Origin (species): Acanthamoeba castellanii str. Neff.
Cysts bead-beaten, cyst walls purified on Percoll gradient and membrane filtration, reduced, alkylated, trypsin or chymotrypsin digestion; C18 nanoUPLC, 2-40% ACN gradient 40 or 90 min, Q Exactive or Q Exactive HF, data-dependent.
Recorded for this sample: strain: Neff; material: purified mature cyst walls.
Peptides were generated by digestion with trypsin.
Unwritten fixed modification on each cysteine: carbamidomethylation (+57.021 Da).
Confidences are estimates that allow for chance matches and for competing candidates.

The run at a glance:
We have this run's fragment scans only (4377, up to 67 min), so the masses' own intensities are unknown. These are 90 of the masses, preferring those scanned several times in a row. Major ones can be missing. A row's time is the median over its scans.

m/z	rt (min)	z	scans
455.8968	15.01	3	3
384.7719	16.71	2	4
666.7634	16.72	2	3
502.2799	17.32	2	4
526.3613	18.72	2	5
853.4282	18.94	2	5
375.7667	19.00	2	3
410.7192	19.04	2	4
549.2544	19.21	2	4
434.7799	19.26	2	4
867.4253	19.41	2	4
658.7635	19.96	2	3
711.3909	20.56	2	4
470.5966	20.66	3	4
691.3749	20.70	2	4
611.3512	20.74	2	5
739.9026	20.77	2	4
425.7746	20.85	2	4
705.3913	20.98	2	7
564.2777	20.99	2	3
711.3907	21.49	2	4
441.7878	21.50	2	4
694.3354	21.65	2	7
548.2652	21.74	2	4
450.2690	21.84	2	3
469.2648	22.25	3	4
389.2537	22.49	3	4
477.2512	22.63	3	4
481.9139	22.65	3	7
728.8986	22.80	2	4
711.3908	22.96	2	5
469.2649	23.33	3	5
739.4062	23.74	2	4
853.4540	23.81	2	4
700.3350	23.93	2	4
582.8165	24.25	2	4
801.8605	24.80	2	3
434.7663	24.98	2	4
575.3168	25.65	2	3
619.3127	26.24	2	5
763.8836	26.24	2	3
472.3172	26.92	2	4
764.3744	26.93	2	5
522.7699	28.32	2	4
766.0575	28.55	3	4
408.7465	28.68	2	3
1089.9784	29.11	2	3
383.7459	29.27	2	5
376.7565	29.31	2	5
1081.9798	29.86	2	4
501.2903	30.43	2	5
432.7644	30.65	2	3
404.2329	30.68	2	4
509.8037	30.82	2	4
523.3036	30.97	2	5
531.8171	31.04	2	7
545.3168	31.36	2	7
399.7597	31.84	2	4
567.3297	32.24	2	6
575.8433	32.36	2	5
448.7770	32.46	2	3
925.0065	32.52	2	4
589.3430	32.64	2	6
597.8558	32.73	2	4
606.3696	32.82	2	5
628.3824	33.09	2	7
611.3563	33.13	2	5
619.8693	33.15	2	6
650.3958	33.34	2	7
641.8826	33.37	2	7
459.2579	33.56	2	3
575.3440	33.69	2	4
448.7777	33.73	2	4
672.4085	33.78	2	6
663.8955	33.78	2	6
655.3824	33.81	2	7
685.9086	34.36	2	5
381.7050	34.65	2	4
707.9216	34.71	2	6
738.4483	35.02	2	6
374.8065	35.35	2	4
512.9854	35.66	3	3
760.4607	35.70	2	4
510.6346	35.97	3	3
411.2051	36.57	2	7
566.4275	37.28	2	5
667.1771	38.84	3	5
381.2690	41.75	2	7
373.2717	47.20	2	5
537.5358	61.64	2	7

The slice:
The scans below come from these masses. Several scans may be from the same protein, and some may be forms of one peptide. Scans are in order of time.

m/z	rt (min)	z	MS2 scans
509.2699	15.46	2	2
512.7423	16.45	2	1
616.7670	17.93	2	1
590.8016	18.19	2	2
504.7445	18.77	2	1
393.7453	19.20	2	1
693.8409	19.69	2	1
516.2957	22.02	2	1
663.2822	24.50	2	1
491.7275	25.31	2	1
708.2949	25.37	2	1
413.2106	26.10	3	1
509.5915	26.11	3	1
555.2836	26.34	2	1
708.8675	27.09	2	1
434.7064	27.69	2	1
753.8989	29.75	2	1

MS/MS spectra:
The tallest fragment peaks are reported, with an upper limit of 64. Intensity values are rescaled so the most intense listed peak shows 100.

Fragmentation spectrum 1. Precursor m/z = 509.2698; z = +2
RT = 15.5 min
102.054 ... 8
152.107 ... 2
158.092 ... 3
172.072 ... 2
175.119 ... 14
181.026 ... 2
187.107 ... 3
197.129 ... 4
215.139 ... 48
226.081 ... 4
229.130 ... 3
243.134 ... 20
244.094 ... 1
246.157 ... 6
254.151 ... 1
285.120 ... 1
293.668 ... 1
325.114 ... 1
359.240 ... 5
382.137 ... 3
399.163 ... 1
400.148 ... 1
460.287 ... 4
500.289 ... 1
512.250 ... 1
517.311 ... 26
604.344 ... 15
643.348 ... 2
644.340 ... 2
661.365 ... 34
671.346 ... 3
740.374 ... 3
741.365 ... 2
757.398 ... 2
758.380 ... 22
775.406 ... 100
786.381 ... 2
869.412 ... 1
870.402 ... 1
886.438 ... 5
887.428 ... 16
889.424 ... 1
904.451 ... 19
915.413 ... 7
Ion assignments: 102.05 E immonium; 158.09 y1-NH3; 172.07 internal NG; 175.12 y1; 215.14 a2; 226.08 internal EN-H2O; 229.13 y2-NH3; 243.13 b2; 244.09 internal EN; 246.16 y2; 293.67 y6-H2O(2+); 359.24 y3; 460.29 y4; 517.31 y5; 604.34 y6; 643.35 y7-H2O; 644.34 y7-NH3; 661.37 y7; 757.40 y8-H2O; 758.38 y8-NH3; 775.41 y8; 886.44 y9-H2O; 887.43 y9-NH3; 904.45 y9
Top hit: LENGSGTIAR
Conf.: firm

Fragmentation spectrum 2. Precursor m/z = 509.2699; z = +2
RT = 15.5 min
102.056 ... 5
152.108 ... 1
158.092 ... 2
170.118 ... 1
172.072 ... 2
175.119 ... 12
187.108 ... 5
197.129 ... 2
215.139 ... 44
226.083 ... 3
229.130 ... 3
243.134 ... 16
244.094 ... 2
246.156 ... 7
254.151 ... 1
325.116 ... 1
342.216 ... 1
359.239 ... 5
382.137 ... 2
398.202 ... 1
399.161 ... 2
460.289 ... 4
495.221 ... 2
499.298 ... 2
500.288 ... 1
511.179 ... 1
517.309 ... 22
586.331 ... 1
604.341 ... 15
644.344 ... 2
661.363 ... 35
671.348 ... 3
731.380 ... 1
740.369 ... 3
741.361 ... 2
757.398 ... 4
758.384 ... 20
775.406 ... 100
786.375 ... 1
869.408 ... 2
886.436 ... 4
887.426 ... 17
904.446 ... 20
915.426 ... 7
The same precursor as scan 1 and at about the same time. Recurring here: that scan's y2, y3, y4, y5, y6, y7, y8 and y9.
Ion assignments: 102.06 E immonium; 158.09 y1-NH3; 172.07 internal NG; 175.12 y1; 215.14 a2; 226.08 internal EN-H2O; 229.13 y2-NH3; 243.13 b2; 244.09 internal EN; 246.16 y2; 342.22 y3-NH3; 359.24 y3; 460.29 y4; 499.30 y5-H2O; 500.29 y5-NH3; 517.31 y5; 586.33 y6-H2O; 604.34 y6; 661.36 y7; 757.40 y8-H2O; 758.38 y8-NH3; 775.41 y8; 886.44 y9-H2O; 887.43 y9-NH3; 904.45 y9
Top hit: LENGSGTIAR
Conf.: firm

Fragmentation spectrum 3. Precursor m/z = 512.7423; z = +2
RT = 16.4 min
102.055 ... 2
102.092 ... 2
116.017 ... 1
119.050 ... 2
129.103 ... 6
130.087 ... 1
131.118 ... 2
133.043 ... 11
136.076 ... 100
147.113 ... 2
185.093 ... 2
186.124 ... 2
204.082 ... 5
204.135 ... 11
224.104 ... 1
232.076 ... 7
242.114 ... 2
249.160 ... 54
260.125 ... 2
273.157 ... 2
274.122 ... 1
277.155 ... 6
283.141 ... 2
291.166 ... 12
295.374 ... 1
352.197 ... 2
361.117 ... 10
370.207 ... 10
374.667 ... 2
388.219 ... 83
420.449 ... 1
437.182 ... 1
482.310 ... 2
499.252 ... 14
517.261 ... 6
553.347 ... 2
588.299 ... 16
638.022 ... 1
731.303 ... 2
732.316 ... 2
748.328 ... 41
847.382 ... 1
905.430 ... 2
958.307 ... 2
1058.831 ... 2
Ion assignments: 102.06 E immonium; 129.10 y1-H2O; 130.09 y1-NH3; 133.04 C(cam) immonium; 136.08 Y immonium; 147.11 y1; 185.09 internal PS; 186.12 y2-H2O; 204.08 internal CA-CO; 204.14 y2; 224.10 internal PSG-H2O; 232.08 internal CA; 242.11 internal PSG; 249.16 a2; 273.16 y3-H2O; 274.12 internal LC; 277.16 b2; 291.17 y3; 361.12 internal CAE; 370.21 y4-H2O; 374.67 y7(2+); 388.22 y4; 437.18 b3; 499.25 y5-H2O; 517.26 y5; 588.30 y6; 731.30 y7-NH3; 748.33 y7
Top hit: YLCAEPSGK
Conf.: firm

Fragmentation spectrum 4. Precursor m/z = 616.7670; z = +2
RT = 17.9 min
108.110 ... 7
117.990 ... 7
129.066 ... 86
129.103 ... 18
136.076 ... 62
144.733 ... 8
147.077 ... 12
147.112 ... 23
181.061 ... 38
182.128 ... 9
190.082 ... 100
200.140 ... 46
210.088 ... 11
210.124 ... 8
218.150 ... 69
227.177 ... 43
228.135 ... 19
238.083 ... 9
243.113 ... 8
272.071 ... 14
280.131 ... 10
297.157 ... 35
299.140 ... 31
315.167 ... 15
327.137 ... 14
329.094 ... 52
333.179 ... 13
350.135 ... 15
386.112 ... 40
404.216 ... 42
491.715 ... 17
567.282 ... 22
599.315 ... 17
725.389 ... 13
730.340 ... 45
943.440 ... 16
Ion assignments: 129.10 y1-H2O; 136.08 Y immonium; 147.11 y1; 200.14 y2-H2O; 218.15 y2; 272.07 b2-H2O; 315.17 y3-H2O; 329.09 b3-H2O; 333.18 y3; 350.14 internal YAD; 386.11 b4-H2O; 404.22 y4; 567.28 y5; 730.34 y6; 943.44 y9
Top hit: ECGGVYYADAK
Conf.: firm

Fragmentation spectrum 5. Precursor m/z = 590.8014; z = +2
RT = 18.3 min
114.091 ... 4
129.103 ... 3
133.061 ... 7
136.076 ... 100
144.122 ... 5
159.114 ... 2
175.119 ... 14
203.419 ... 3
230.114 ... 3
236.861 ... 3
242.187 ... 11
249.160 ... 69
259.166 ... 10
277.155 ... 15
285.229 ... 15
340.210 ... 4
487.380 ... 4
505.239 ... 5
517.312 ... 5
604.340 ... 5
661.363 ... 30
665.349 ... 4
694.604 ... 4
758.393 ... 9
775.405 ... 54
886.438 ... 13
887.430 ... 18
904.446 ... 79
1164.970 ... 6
Compared with scan 2, this peptide measures about 163.06 Da heavier. The peaks in common include scan 2's y1, y5, y6, y7, y8 and y9.
Ion assignments: 136.08 Y immonium; 175.12 y1; 249.16 a2; 277.16 b2; 517.31 y5; 604.34 y6; 661.36 y7; 775.41 y8; 886.44 y9-H2O; 887.43 y9-NH3; 904.45 y9
Top hit: YLENGSGTIAR
Conf.: firm

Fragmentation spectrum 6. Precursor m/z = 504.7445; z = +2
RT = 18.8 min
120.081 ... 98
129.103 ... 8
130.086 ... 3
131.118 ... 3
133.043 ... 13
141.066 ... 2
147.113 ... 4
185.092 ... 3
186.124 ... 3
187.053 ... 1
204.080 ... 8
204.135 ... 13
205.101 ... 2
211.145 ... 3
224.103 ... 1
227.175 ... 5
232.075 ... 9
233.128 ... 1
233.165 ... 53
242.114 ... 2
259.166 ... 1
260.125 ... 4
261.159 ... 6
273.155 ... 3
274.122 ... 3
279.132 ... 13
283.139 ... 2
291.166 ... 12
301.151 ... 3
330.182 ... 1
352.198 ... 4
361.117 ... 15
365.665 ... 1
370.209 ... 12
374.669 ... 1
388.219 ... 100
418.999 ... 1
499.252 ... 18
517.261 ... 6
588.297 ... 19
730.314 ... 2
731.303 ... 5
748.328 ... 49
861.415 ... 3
Ion assignments: 120.08 F immonium; 129.10 y1-H2O; 130.09 y1-NH3; 133.04 C(cam) immonium; 147.11 y1; 185.09 internal PS; 186.12 y2-H2O; 204.08 internal CA-CO; 204.14 y2; 224.10 internal PSG-H2O; 232.08 internal CA; 233.17 a2; 242.11 internal PSG; 261.16 b2; 273.16 y3-H2O; 274.12 internal LC; 291.17 y3; 361.12 internal CAE; 365.67 y7-H2O(2+); 370.21 y4-H2O; 374.67 y7(2+); 388.22 y4; 499.25 y5-H2O; 517.26 y5; 588.30 y6; 730.31 y7-H2O; 731.30 y7-NH3; 748.33 y7; 861.42 y8
Top hit: FLCAEPSGK
Conf.: firm

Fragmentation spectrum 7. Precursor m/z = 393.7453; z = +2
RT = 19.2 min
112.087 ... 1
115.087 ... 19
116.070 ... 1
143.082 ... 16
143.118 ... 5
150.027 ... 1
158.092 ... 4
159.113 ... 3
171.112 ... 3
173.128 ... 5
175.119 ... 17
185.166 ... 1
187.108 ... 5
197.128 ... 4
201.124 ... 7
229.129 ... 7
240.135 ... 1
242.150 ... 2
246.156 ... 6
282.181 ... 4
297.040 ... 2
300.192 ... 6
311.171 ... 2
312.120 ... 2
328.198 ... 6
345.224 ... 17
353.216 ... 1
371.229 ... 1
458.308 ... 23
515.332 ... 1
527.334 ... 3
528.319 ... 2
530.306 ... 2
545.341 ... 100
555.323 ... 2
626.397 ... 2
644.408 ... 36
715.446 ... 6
Ion assignments: 112.09 R-NH3 immonium; 115.09 a2; 143.08 b2; 143.12 internal AV-CO; 158.09 y1-NH3; 159.11 internal VS-CO; 171.11 internal AV; 173.13 internal SI-CO; 175.12 y1; 187.11 internal VS; 201.12 internal SI; 229.13 y2-NH3; 242.15 b3; 246.16 y2; 282.18 internal VSI-H2O; 300.19 internal VSI; 311.17 b4-H2O; 328.20 y3-NH3; 345.22 y3; 371.23 internal AVSI; 458.31 y4; 527.33 y5-H2O; 528.32 y5-NH3; 545.34 y5; 626.40 y6-H2O; 644.41 y6; 715.45 y7
Top hit: AAVSIVAR
Conf.: firm

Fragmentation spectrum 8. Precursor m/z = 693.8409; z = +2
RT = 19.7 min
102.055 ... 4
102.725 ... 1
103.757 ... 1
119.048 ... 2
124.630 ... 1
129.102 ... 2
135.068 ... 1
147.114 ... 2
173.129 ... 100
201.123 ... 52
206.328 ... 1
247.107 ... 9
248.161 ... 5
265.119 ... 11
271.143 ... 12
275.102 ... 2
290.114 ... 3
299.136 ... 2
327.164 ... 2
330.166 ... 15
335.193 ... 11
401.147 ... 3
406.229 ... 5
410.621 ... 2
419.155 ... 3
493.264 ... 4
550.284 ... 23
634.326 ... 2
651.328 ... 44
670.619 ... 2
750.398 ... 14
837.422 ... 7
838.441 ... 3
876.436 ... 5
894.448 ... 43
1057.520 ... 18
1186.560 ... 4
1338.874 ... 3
Ion assignments: 102.06 E immonium; 129.10 y1-H2O; 147.11 y1; 173.13 a2; 201.12 b2; 248.16 y2; 330.17 b3; 335.19 y3; 406.23 y4; 493.26 y5; 550.28 y6; 651.33 y7; 750.40 y8; 837.42 y9; 876.44 y10-H2O; 894.45 y10; 1057.52 y11; 1186.56 y12
Top hit: SLEYGSVTGSASTK
Conf.: firm

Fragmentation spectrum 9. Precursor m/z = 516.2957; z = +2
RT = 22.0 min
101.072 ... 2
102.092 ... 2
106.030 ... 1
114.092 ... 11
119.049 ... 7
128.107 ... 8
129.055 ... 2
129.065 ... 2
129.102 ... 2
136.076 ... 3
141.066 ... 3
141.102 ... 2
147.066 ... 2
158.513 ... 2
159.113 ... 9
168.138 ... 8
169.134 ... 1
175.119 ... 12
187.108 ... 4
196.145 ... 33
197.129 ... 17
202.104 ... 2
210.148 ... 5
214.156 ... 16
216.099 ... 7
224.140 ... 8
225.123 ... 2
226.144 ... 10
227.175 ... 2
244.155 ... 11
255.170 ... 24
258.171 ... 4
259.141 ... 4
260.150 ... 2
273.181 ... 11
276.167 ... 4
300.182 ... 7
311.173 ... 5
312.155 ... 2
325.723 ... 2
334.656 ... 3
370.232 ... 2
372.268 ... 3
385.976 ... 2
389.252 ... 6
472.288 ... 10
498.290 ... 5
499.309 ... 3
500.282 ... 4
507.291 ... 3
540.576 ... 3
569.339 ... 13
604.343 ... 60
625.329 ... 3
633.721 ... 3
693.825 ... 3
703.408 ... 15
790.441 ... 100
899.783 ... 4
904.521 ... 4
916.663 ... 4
Ion assignments: 101.07 a1; 159.11 internal SV-CO; 175.12 y1; 187.11 internal SV; 214.16 a2; 216.10 internal SQ; 224.14 b2-H2O; 225.12 b2-NH3; 259.14 y2-NH3; 276.17 y2; 311.17 b3-H2O; 312.16 b3-NH3; 389.25 y3; 500.28 y4-NH3; 507.29 precursor-H2O(2+); 604.34 y5; 625.33 b6-H2O; 703.41 y6; 790.44 y7
Top hit: QLSVSQITR
Conf.: firm

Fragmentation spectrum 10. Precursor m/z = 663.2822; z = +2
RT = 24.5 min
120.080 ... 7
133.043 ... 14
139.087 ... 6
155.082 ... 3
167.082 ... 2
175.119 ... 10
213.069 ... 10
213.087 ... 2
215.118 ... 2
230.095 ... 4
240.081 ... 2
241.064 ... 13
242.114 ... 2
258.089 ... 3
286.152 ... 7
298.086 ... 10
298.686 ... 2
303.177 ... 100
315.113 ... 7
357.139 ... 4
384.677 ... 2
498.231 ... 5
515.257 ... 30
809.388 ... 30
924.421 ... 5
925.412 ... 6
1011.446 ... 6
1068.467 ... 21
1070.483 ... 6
Ion assignments: 120.08 F immonium; 133.04 a1; 155.08 internal PG; 175.12 y1; 213.09 internal PD; 230.10 a2; 240.08 b2-H2O; 242.11 internal PGS; 258.09 b2; 286.15 y2-NH3; 303.18 y2; 315.11 b3; 357.14 internal PGSD; 498.23 y4-NH3; 515.26 y4; 809.39 y6; 924.42 y7; 1011.45 y8; 1068.47 y9
Top hit: CPGSDFFPDQR
Conf.: firm

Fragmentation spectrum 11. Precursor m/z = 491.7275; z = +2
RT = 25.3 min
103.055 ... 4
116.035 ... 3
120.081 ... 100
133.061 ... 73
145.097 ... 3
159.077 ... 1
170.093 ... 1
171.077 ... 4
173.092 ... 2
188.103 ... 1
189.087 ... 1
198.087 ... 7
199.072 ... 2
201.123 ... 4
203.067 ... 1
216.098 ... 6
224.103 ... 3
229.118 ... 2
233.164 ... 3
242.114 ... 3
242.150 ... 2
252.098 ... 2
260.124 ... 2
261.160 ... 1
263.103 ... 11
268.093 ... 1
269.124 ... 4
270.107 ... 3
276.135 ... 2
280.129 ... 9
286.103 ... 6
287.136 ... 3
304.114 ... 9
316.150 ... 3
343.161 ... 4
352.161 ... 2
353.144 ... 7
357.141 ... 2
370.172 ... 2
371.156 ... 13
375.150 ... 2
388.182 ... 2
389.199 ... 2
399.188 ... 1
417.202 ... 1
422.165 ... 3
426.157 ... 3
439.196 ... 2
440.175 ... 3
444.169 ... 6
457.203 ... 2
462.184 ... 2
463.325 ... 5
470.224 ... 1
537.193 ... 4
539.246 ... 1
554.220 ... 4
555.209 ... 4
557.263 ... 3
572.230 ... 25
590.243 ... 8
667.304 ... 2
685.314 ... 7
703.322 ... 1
Ion assignments: 116.04 y1-NH3; 120.08 F immonium; 133.06 y1; 145.10 internal AT-CO; 159.08 internal SA; 171.08 internal TS-H2O; 173.09 internal AT; 188.10 a2; 189.09 internal TS; 198.09 b2-H2O; 199.07 b2-NH3; 201.12 internal DL-CO; 203.07 internal SD; 216.10 b2; 229.12 internal DL; 233.16 internal LF-CO; 242.11 internal SAT-H2O; 260.12 internal SAT; 261.16 internal LF; 263.10 y2-NH3; 269.12 b3-H2O; 270.11 b3-NH3; 280.13 y2; 286.10 internal TSD-H2O; 287.14 b3; 304.11 internal TSD; 316.15 internal SDL; 370.17 b4-H2O; 371.16 b4-NH3; 375.15 internal ATSD; 388.18 b4; 457.20 b5-H2O; 572.23 b6-H2O; 590.24 b6; 685.31 b7-H2O; 703.32 b7
Top hit: QSATSDLFN
Conf.: firm

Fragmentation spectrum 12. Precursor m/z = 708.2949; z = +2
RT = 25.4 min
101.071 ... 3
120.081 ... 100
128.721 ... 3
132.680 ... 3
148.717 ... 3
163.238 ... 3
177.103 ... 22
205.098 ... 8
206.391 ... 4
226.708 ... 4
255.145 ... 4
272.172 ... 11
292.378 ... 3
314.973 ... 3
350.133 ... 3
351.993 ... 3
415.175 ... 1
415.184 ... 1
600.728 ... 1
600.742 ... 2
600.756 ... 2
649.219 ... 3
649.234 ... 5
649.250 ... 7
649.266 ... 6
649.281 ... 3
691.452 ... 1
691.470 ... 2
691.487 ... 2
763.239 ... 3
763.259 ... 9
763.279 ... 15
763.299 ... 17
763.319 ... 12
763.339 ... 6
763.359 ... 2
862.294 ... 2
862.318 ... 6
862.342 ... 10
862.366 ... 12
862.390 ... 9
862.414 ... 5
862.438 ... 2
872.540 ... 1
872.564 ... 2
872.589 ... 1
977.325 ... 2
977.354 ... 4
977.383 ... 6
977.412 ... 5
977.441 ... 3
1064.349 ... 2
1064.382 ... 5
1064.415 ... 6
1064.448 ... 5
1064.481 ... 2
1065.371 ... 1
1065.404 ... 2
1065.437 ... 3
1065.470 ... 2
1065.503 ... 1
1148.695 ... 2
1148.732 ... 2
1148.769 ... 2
Ion assignments: 120.08 F immonium; 177.10 a2; 205.10 b2; 255.15 y2-NH3; 272.17 y2; 350.13 internal FSD; 415.18 y3-NH3; 649.25 y5; 763.30 y6; 862.37 y7; 977.38 y8; 1064.42 y9
Top hit: GFFSDVNGCCPR
Conf.: firm

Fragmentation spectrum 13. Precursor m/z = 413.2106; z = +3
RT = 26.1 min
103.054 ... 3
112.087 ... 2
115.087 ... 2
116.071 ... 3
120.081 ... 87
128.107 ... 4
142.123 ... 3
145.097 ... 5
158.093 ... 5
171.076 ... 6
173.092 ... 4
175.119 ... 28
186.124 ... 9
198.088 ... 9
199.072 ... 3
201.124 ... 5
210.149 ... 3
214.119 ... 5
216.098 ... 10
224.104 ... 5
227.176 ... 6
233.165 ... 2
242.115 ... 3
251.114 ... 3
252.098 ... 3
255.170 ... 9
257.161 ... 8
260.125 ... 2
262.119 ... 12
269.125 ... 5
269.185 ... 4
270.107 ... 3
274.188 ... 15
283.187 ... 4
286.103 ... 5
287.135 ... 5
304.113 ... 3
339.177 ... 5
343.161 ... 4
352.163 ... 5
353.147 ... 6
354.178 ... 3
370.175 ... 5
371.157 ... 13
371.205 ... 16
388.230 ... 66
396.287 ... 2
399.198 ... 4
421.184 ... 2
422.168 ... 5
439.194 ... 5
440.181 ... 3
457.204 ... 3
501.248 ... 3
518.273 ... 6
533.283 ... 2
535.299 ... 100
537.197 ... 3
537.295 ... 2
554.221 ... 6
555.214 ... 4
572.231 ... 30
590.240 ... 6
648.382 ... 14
Compared with scan 11, the neutral mass is about 255.17 Da heavier. The peaks in common include that scan's b2, b3 and b6. Moved by the same mass: that scan's y1 to 388.23 (y3 here), y2 to 535.30 (y4 here).
Ion assignments: 112.09 R-NH3 immonium; 120.08 F immonium; 145.10 internal AT-CO; 158.09 y1-NH3; 173.09 internal AT; 175.12 y1; 186.12 internal NV-CO; 198.09 b2-H2O; 199.07 b2-NH3; 214.12 internal NV; 216.10 b2; 242.12 internal SAT-H2O; 257.16 y2-NH3; 260.13 internal SAT; 262.12 internal FN; 269.13 b3-H2O; 270.11 b3-NH3; 274.19 y2; 286.10 internal TSD-H2O; 287.14 b3; 304.11 internal TSD; 370.18 b4-H2O; 371.16 b4-NH3; 371.21 y3-NH3; 388.23 y3; 457.20 b5-H2O; 518.27 y4-NH3; 535.30 y4; 572.23 b6-H2O; 590.24 b6; 648.38 y5
Top hit: QSATSDLFNVR
Conf.: firm

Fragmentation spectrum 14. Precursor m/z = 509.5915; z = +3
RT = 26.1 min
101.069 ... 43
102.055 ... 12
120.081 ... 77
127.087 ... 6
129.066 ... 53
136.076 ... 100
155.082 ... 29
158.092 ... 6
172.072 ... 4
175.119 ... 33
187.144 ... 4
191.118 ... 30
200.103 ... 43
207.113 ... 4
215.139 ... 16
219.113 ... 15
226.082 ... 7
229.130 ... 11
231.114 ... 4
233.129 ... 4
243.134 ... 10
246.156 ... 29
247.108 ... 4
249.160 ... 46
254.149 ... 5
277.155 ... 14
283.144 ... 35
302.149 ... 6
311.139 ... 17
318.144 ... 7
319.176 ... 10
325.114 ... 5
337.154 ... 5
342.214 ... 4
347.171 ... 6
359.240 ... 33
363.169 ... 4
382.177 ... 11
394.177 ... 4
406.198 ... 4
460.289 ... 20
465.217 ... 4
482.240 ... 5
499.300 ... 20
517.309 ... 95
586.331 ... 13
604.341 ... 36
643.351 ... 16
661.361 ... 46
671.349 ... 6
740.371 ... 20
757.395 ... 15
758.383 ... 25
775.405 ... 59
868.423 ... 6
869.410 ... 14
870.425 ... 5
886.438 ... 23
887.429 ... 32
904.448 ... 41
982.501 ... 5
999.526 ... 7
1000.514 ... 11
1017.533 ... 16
Relative to scan 5, this peptide measures about 346.16 Da heavier. The peaks in common include scan 5's y1, y5, y6, y7, y8 and y9.
Ion assignments: 101.07 a2; 102.06 E immonium; 120.08 F immonium; 129.07 b2; 136.08 Y immonium; 158.09 y1-NH3; 172.07 internal NG; 175.12 y1; 187.14 internal TI-CO; 191.12 internal AF-CO; 200.10 b3; 215.14 internal TI; 219.11 internal AF; 229.13 y2-NH3; 243.13 internal LE; 246.16 y2; 249.16 internal YL-CO; 277.16 internal YL; 283.14 internal FY-CO; 311.14 internal FY; 319.18 a4; 342.21 y3-NH3; 347.17 b4; 359.24 y3; 382.18 internal AFY; 406.20 internal YLE; 460.29 y4; 499.30 y5-H2O; 517.31 y5; 586.33 y6-H2O; 604.34 y6; 643.35 y7-H2O; 661.36 y7; 757.40 y8-H2O; 758.38 y8-NH3; 775.41 y8; 886.44 y9-H2O; 887.43 y9-NH3; 904.45 y9; 999.53 y10-H2O; 1000.51 y10-NH3; 1017.53 y10
Top hit: GAAFYLENGSGTIAR
Conf.: firm

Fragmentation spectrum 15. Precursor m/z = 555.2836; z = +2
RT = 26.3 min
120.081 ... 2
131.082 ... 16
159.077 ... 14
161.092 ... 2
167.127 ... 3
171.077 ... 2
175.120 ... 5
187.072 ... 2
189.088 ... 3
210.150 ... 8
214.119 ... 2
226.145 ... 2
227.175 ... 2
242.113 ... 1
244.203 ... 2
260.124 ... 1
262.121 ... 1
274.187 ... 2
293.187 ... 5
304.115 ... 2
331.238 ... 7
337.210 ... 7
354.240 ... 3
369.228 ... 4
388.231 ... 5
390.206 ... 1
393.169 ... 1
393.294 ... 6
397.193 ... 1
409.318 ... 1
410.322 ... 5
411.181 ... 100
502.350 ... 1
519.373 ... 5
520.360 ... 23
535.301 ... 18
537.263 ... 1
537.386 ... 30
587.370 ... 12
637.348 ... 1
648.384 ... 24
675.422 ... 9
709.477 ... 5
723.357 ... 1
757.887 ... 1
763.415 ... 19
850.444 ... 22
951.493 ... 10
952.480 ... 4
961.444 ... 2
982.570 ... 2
Compared with scan 13, the neutral mass is about 128.06 Da lighter. Recurring here: scan 13's y1, y2, y3, y4 and y5. Moved by the same mass: that scan's b3 to 159.08 (b2 here).
Ion assignments: 120.08 F immonium; 131.08 a2; 159.08 b2; 175.12 y1; 242.11 b3-H2O; 260.12 b3; 274.19 y2; 304.12 internal TSD; 388.23 y3; 535.30 y4; 648.38 y5; 763.42 y6; 850.44 y7; 951.49 y8
Top hit: SATSDLFNVR
Conf.: firm

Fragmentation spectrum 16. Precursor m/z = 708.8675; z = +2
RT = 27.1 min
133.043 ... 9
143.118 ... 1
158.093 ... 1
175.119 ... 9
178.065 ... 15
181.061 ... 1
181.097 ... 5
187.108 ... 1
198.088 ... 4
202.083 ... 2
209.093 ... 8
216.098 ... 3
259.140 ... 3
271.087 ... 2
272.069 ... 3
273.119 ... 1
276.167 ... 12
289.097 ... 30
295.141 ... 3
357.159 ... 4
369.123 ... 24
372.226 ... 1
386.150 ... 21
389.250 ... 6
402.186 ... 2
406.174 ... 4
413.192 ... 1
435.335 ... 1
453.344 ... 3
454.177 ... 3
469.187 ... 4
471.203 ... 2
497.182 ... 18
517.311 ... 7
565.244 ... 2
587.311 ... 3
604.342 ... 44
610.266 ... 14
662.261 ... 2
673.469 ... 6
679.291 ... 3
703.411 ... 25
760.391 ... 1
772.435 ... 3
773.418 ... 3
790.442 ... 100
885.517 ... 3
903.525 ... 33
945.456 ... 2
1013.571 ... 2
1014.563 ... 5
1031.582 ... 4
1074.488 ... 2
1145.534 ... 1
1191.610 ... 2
Compared with scan 9, the neutral mass is about 385.14 Da heavier. Recurring here: that scan's y1, y2, y3, y5, y6 and y7.
Ion assignments: 133.04 C(cam) immonium; 158.09 y1-NH3; 175.12 y1; 187.11 internal SV; 198.09 internal SQ-H2O; 209.09 b2-NH3; 216.10 internal SQ; 259.14 y2-NH3; 276.17 y2; 289.10 internal CQ; 369.12 b3-NH3; 372.23 y3-NH3; 386.15 b3; 389.25 y3; 497.18 b4-NH3; 517.31 y4; 587.31 y5-NH3; 604.34 y5; 610.27 b5-NH3; 703.41 y6; 772.44 y7-H2O; 773.42 y7-NH3; 790.44 y7; 885.52 y8-H2O; 903.53 y8; 1013.57 y9-H2O; 1014.56 y9-NH3; 1031.58 y9; 1191.61 y10
Top hit: QPCQLSVSQITR
Conf.: firm

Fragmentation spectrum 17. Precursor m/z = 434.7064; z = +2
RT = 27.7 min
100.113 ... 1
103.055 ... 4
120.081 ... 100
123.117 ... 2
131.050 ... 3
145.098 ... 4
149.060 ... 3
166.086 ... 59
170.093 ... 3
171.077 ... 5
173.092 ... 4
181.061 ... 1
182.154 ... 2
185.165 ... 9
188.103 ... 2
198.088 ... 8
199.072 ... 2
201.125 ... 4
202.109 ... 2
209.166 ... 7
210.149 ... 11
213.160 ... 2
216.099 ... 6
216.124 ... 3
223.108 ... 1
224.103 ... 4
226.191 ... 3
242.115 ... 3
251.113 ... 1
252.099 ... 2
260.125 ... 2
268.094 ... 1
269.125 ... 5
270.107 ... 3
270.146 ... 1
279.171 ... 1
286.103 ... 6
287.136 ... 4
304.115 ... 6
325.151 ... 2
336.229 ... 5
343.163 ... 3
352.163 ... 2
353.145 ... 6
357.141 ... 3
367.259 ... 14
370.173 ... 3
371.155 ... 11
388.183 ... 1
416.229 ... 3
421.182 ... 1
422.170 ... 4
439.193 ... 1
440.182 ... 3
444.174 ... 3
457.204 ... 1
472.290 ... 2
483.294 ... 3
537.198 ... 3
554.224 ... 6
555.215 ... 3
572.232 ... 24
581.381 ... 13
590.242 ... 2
Against scan 11, the neutral mass is about 114.04 Da lighter. The peaks in common include scan 11's b2, b3, b4 and b6. Shifted by that mass: scan 11's y2 to 166.09 (y1 here).
Ion assignments: 120.08 F immonium; 145.10 internal AT-CO; 166.09 y1; 173.09 internal AT; 188.10 a2; 198.09 b2-H2O; 199.07 b2-NH3; 216.10 b2; 242.12 internal SAT-H2O; 260.13 internal SAT; 269.13 b3-H2O; 270.11 b3-NH3; 279.17 y2; 286.10 internal TSD-H2O; 287.14 b3; 304.12 internal TSD; 370.17 b4-H2O; 371.16 b4-NH3; 388.18 b4; 457.20 b5-H2O; 572.23 b6-H2O; 590.24 b6
Top hit: QSATSDLF
Conf.: firm

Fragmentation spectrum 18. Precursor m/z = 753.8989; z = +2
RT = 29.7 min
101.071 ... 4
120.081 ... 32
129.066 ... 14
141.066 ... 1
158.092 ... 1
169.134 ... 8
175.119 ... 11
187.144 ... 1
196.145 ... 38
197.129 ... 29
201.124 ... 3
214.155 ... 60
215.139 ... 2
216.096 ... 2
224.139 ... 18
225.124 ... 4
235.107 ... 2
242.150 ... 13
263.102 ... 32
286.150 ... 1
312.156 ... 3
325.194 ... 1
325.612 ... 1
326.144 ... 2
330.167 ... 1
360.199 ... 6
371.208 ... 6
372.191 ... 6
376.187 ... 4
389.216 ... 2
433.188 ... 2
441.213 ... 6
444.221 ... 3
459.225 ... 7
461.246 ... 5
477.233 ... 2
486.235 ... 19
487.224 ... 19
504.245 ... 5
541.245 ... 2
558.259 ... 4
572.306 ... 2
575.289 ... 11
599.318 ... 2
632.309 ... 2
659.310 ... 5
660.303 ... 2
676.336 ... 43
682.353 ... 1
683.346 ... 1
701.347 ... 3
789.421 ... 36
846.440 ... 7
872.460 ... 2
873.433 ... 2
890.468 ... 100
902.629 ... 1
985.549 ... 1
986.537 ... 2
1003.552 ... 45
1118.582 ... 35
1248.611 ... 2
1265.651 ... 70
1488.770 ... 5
Ion assignments: 101.07 a1; 120.08 F immonium; 158.09 y1-NH3; 175.12 y1; 187.14 internal IT-CO; 197.13 internal IT-H2O; 214.16 a2; 215.14 internal IT; 216.10 internal TN; 224.14 b2-H2O; 225.12 b2-NH3; 235.11 internal FD-CO; 242.15 b2; 263.10 internal FD; 286.15 y2-NH3; 312.16 internal DIT-H2O; 330.17 internal DIT; 360.20 y3; 371.21 b3-H2O; 372.19 b3-NH3; 376.19 internal IFD; 389.22 b3; 444.22 y4-NH3; 461.25 y4; 477.23 internal FDIT; 486.24 b4-H2O; 487.22 b4-NH3; 504.25 b4; 558.26 y5-NH3; 575.29 y5; 599.32 b5-H2O; 659.31 y6-NH3; 676.34 y6; 701.35 b6-NH3; 789.42 y7; 872.46 y8-H2O; 873.43 y8-NH3; 890.47 y8; 985.55 y9-H2O; 1003.55 y9; 1118.58 y10; 1248.61 y11-NH3; 1265.65 y11
Top hit: QIFDITITNTGQR
Conf.: firm

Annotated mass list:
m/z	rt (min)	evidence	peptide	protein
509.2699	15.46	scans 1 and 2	LENGSGTIAR	Polymorphic outer membrane protein (L8HCK8)
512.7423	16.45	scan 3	YLCAEPSGK	Peroxidase (L8GCR8)
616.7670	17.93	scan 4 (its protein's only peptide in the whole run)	ECGGVYYADAK	Uncharacterized protein (L8GJ06) (rests on one peptide)
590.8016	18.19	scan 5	YLENGSGTIAR	Polymorphic outer membrane protein (L8HCK8)
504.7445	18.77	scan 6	FLCAEPSGK	Peroxidase (L8GCR8)
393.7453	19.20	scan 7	AAVSIVAR	Carbohydrate binding domain cbm49 protein (L8GK98)
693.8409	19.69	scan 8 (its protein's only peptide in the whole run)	SLEYGSVTGSASTK	Transmembrane protein (L8GMU6) (rests on one peptide)
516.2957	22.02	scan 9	QLSVSQITR	a variant or close relative of Carbohydrate binding domain cbm49 protein (L8GK98)
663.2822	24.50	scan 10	CPGSDFFPDQR	Uncharacterized protein (L8HHH3)
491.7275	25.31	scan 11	QSATSDLFN	Carbohydrate binding domain cbm49 protein (L8GK98)
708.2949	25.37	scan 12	GFFSDVNGCCPR	Uncharacterized protein (L8HHH3)
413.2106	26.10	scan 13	QSATSDLFNVR	Carbohydrate binding domain cbm49 protein (L8GK98)
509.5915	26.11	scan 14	GAAFYLENGSGTIAR	Polymorphic outer membrane protein (L8HCK8)
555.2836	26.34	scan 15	SATSDLFNVR	Carbohydrate binding domain cbm49 protein (L8GK98)
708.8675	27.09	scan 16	QPCQLSVSQITR	a variant or close relative of Carbohydrate binding domain cbm49 protein (L8GK98)
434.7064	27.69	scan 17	QSATSDLF	Carbohydrate binding domain cbm49 protein (L8GK98)
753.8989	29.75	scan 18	QIFDITITNTGQR	Carbohydrate binding domain cbm49 protein (L8GK98)

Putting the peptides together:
- Scans 1, 2, 5 and 14: 3 peptides of Polymorphic outer membrane protein (ACA1_068630, L8HCK8). These scans cover residues 159-173 of its 242 residues.
- Scans 3 and 6: 2 peptides of Peroxidase (ACA1_103630, L8GCR8). These scans cover residues 64-72 and 151-159 of its 332 residues.
- Scans 7, 9, 11, 13, 15, 16, 17 and 18: 8 peptides of Carbohydrate binding domain cbm49 protein (ACA1_245650, L8GK98) or of its close relatives.
- Scans 10 and 12: 2 peptides of Uncharacterized protein (ACA1_074730, L8HHH3). These scans cover residues 23-33 and 114-125 of its 187 residues.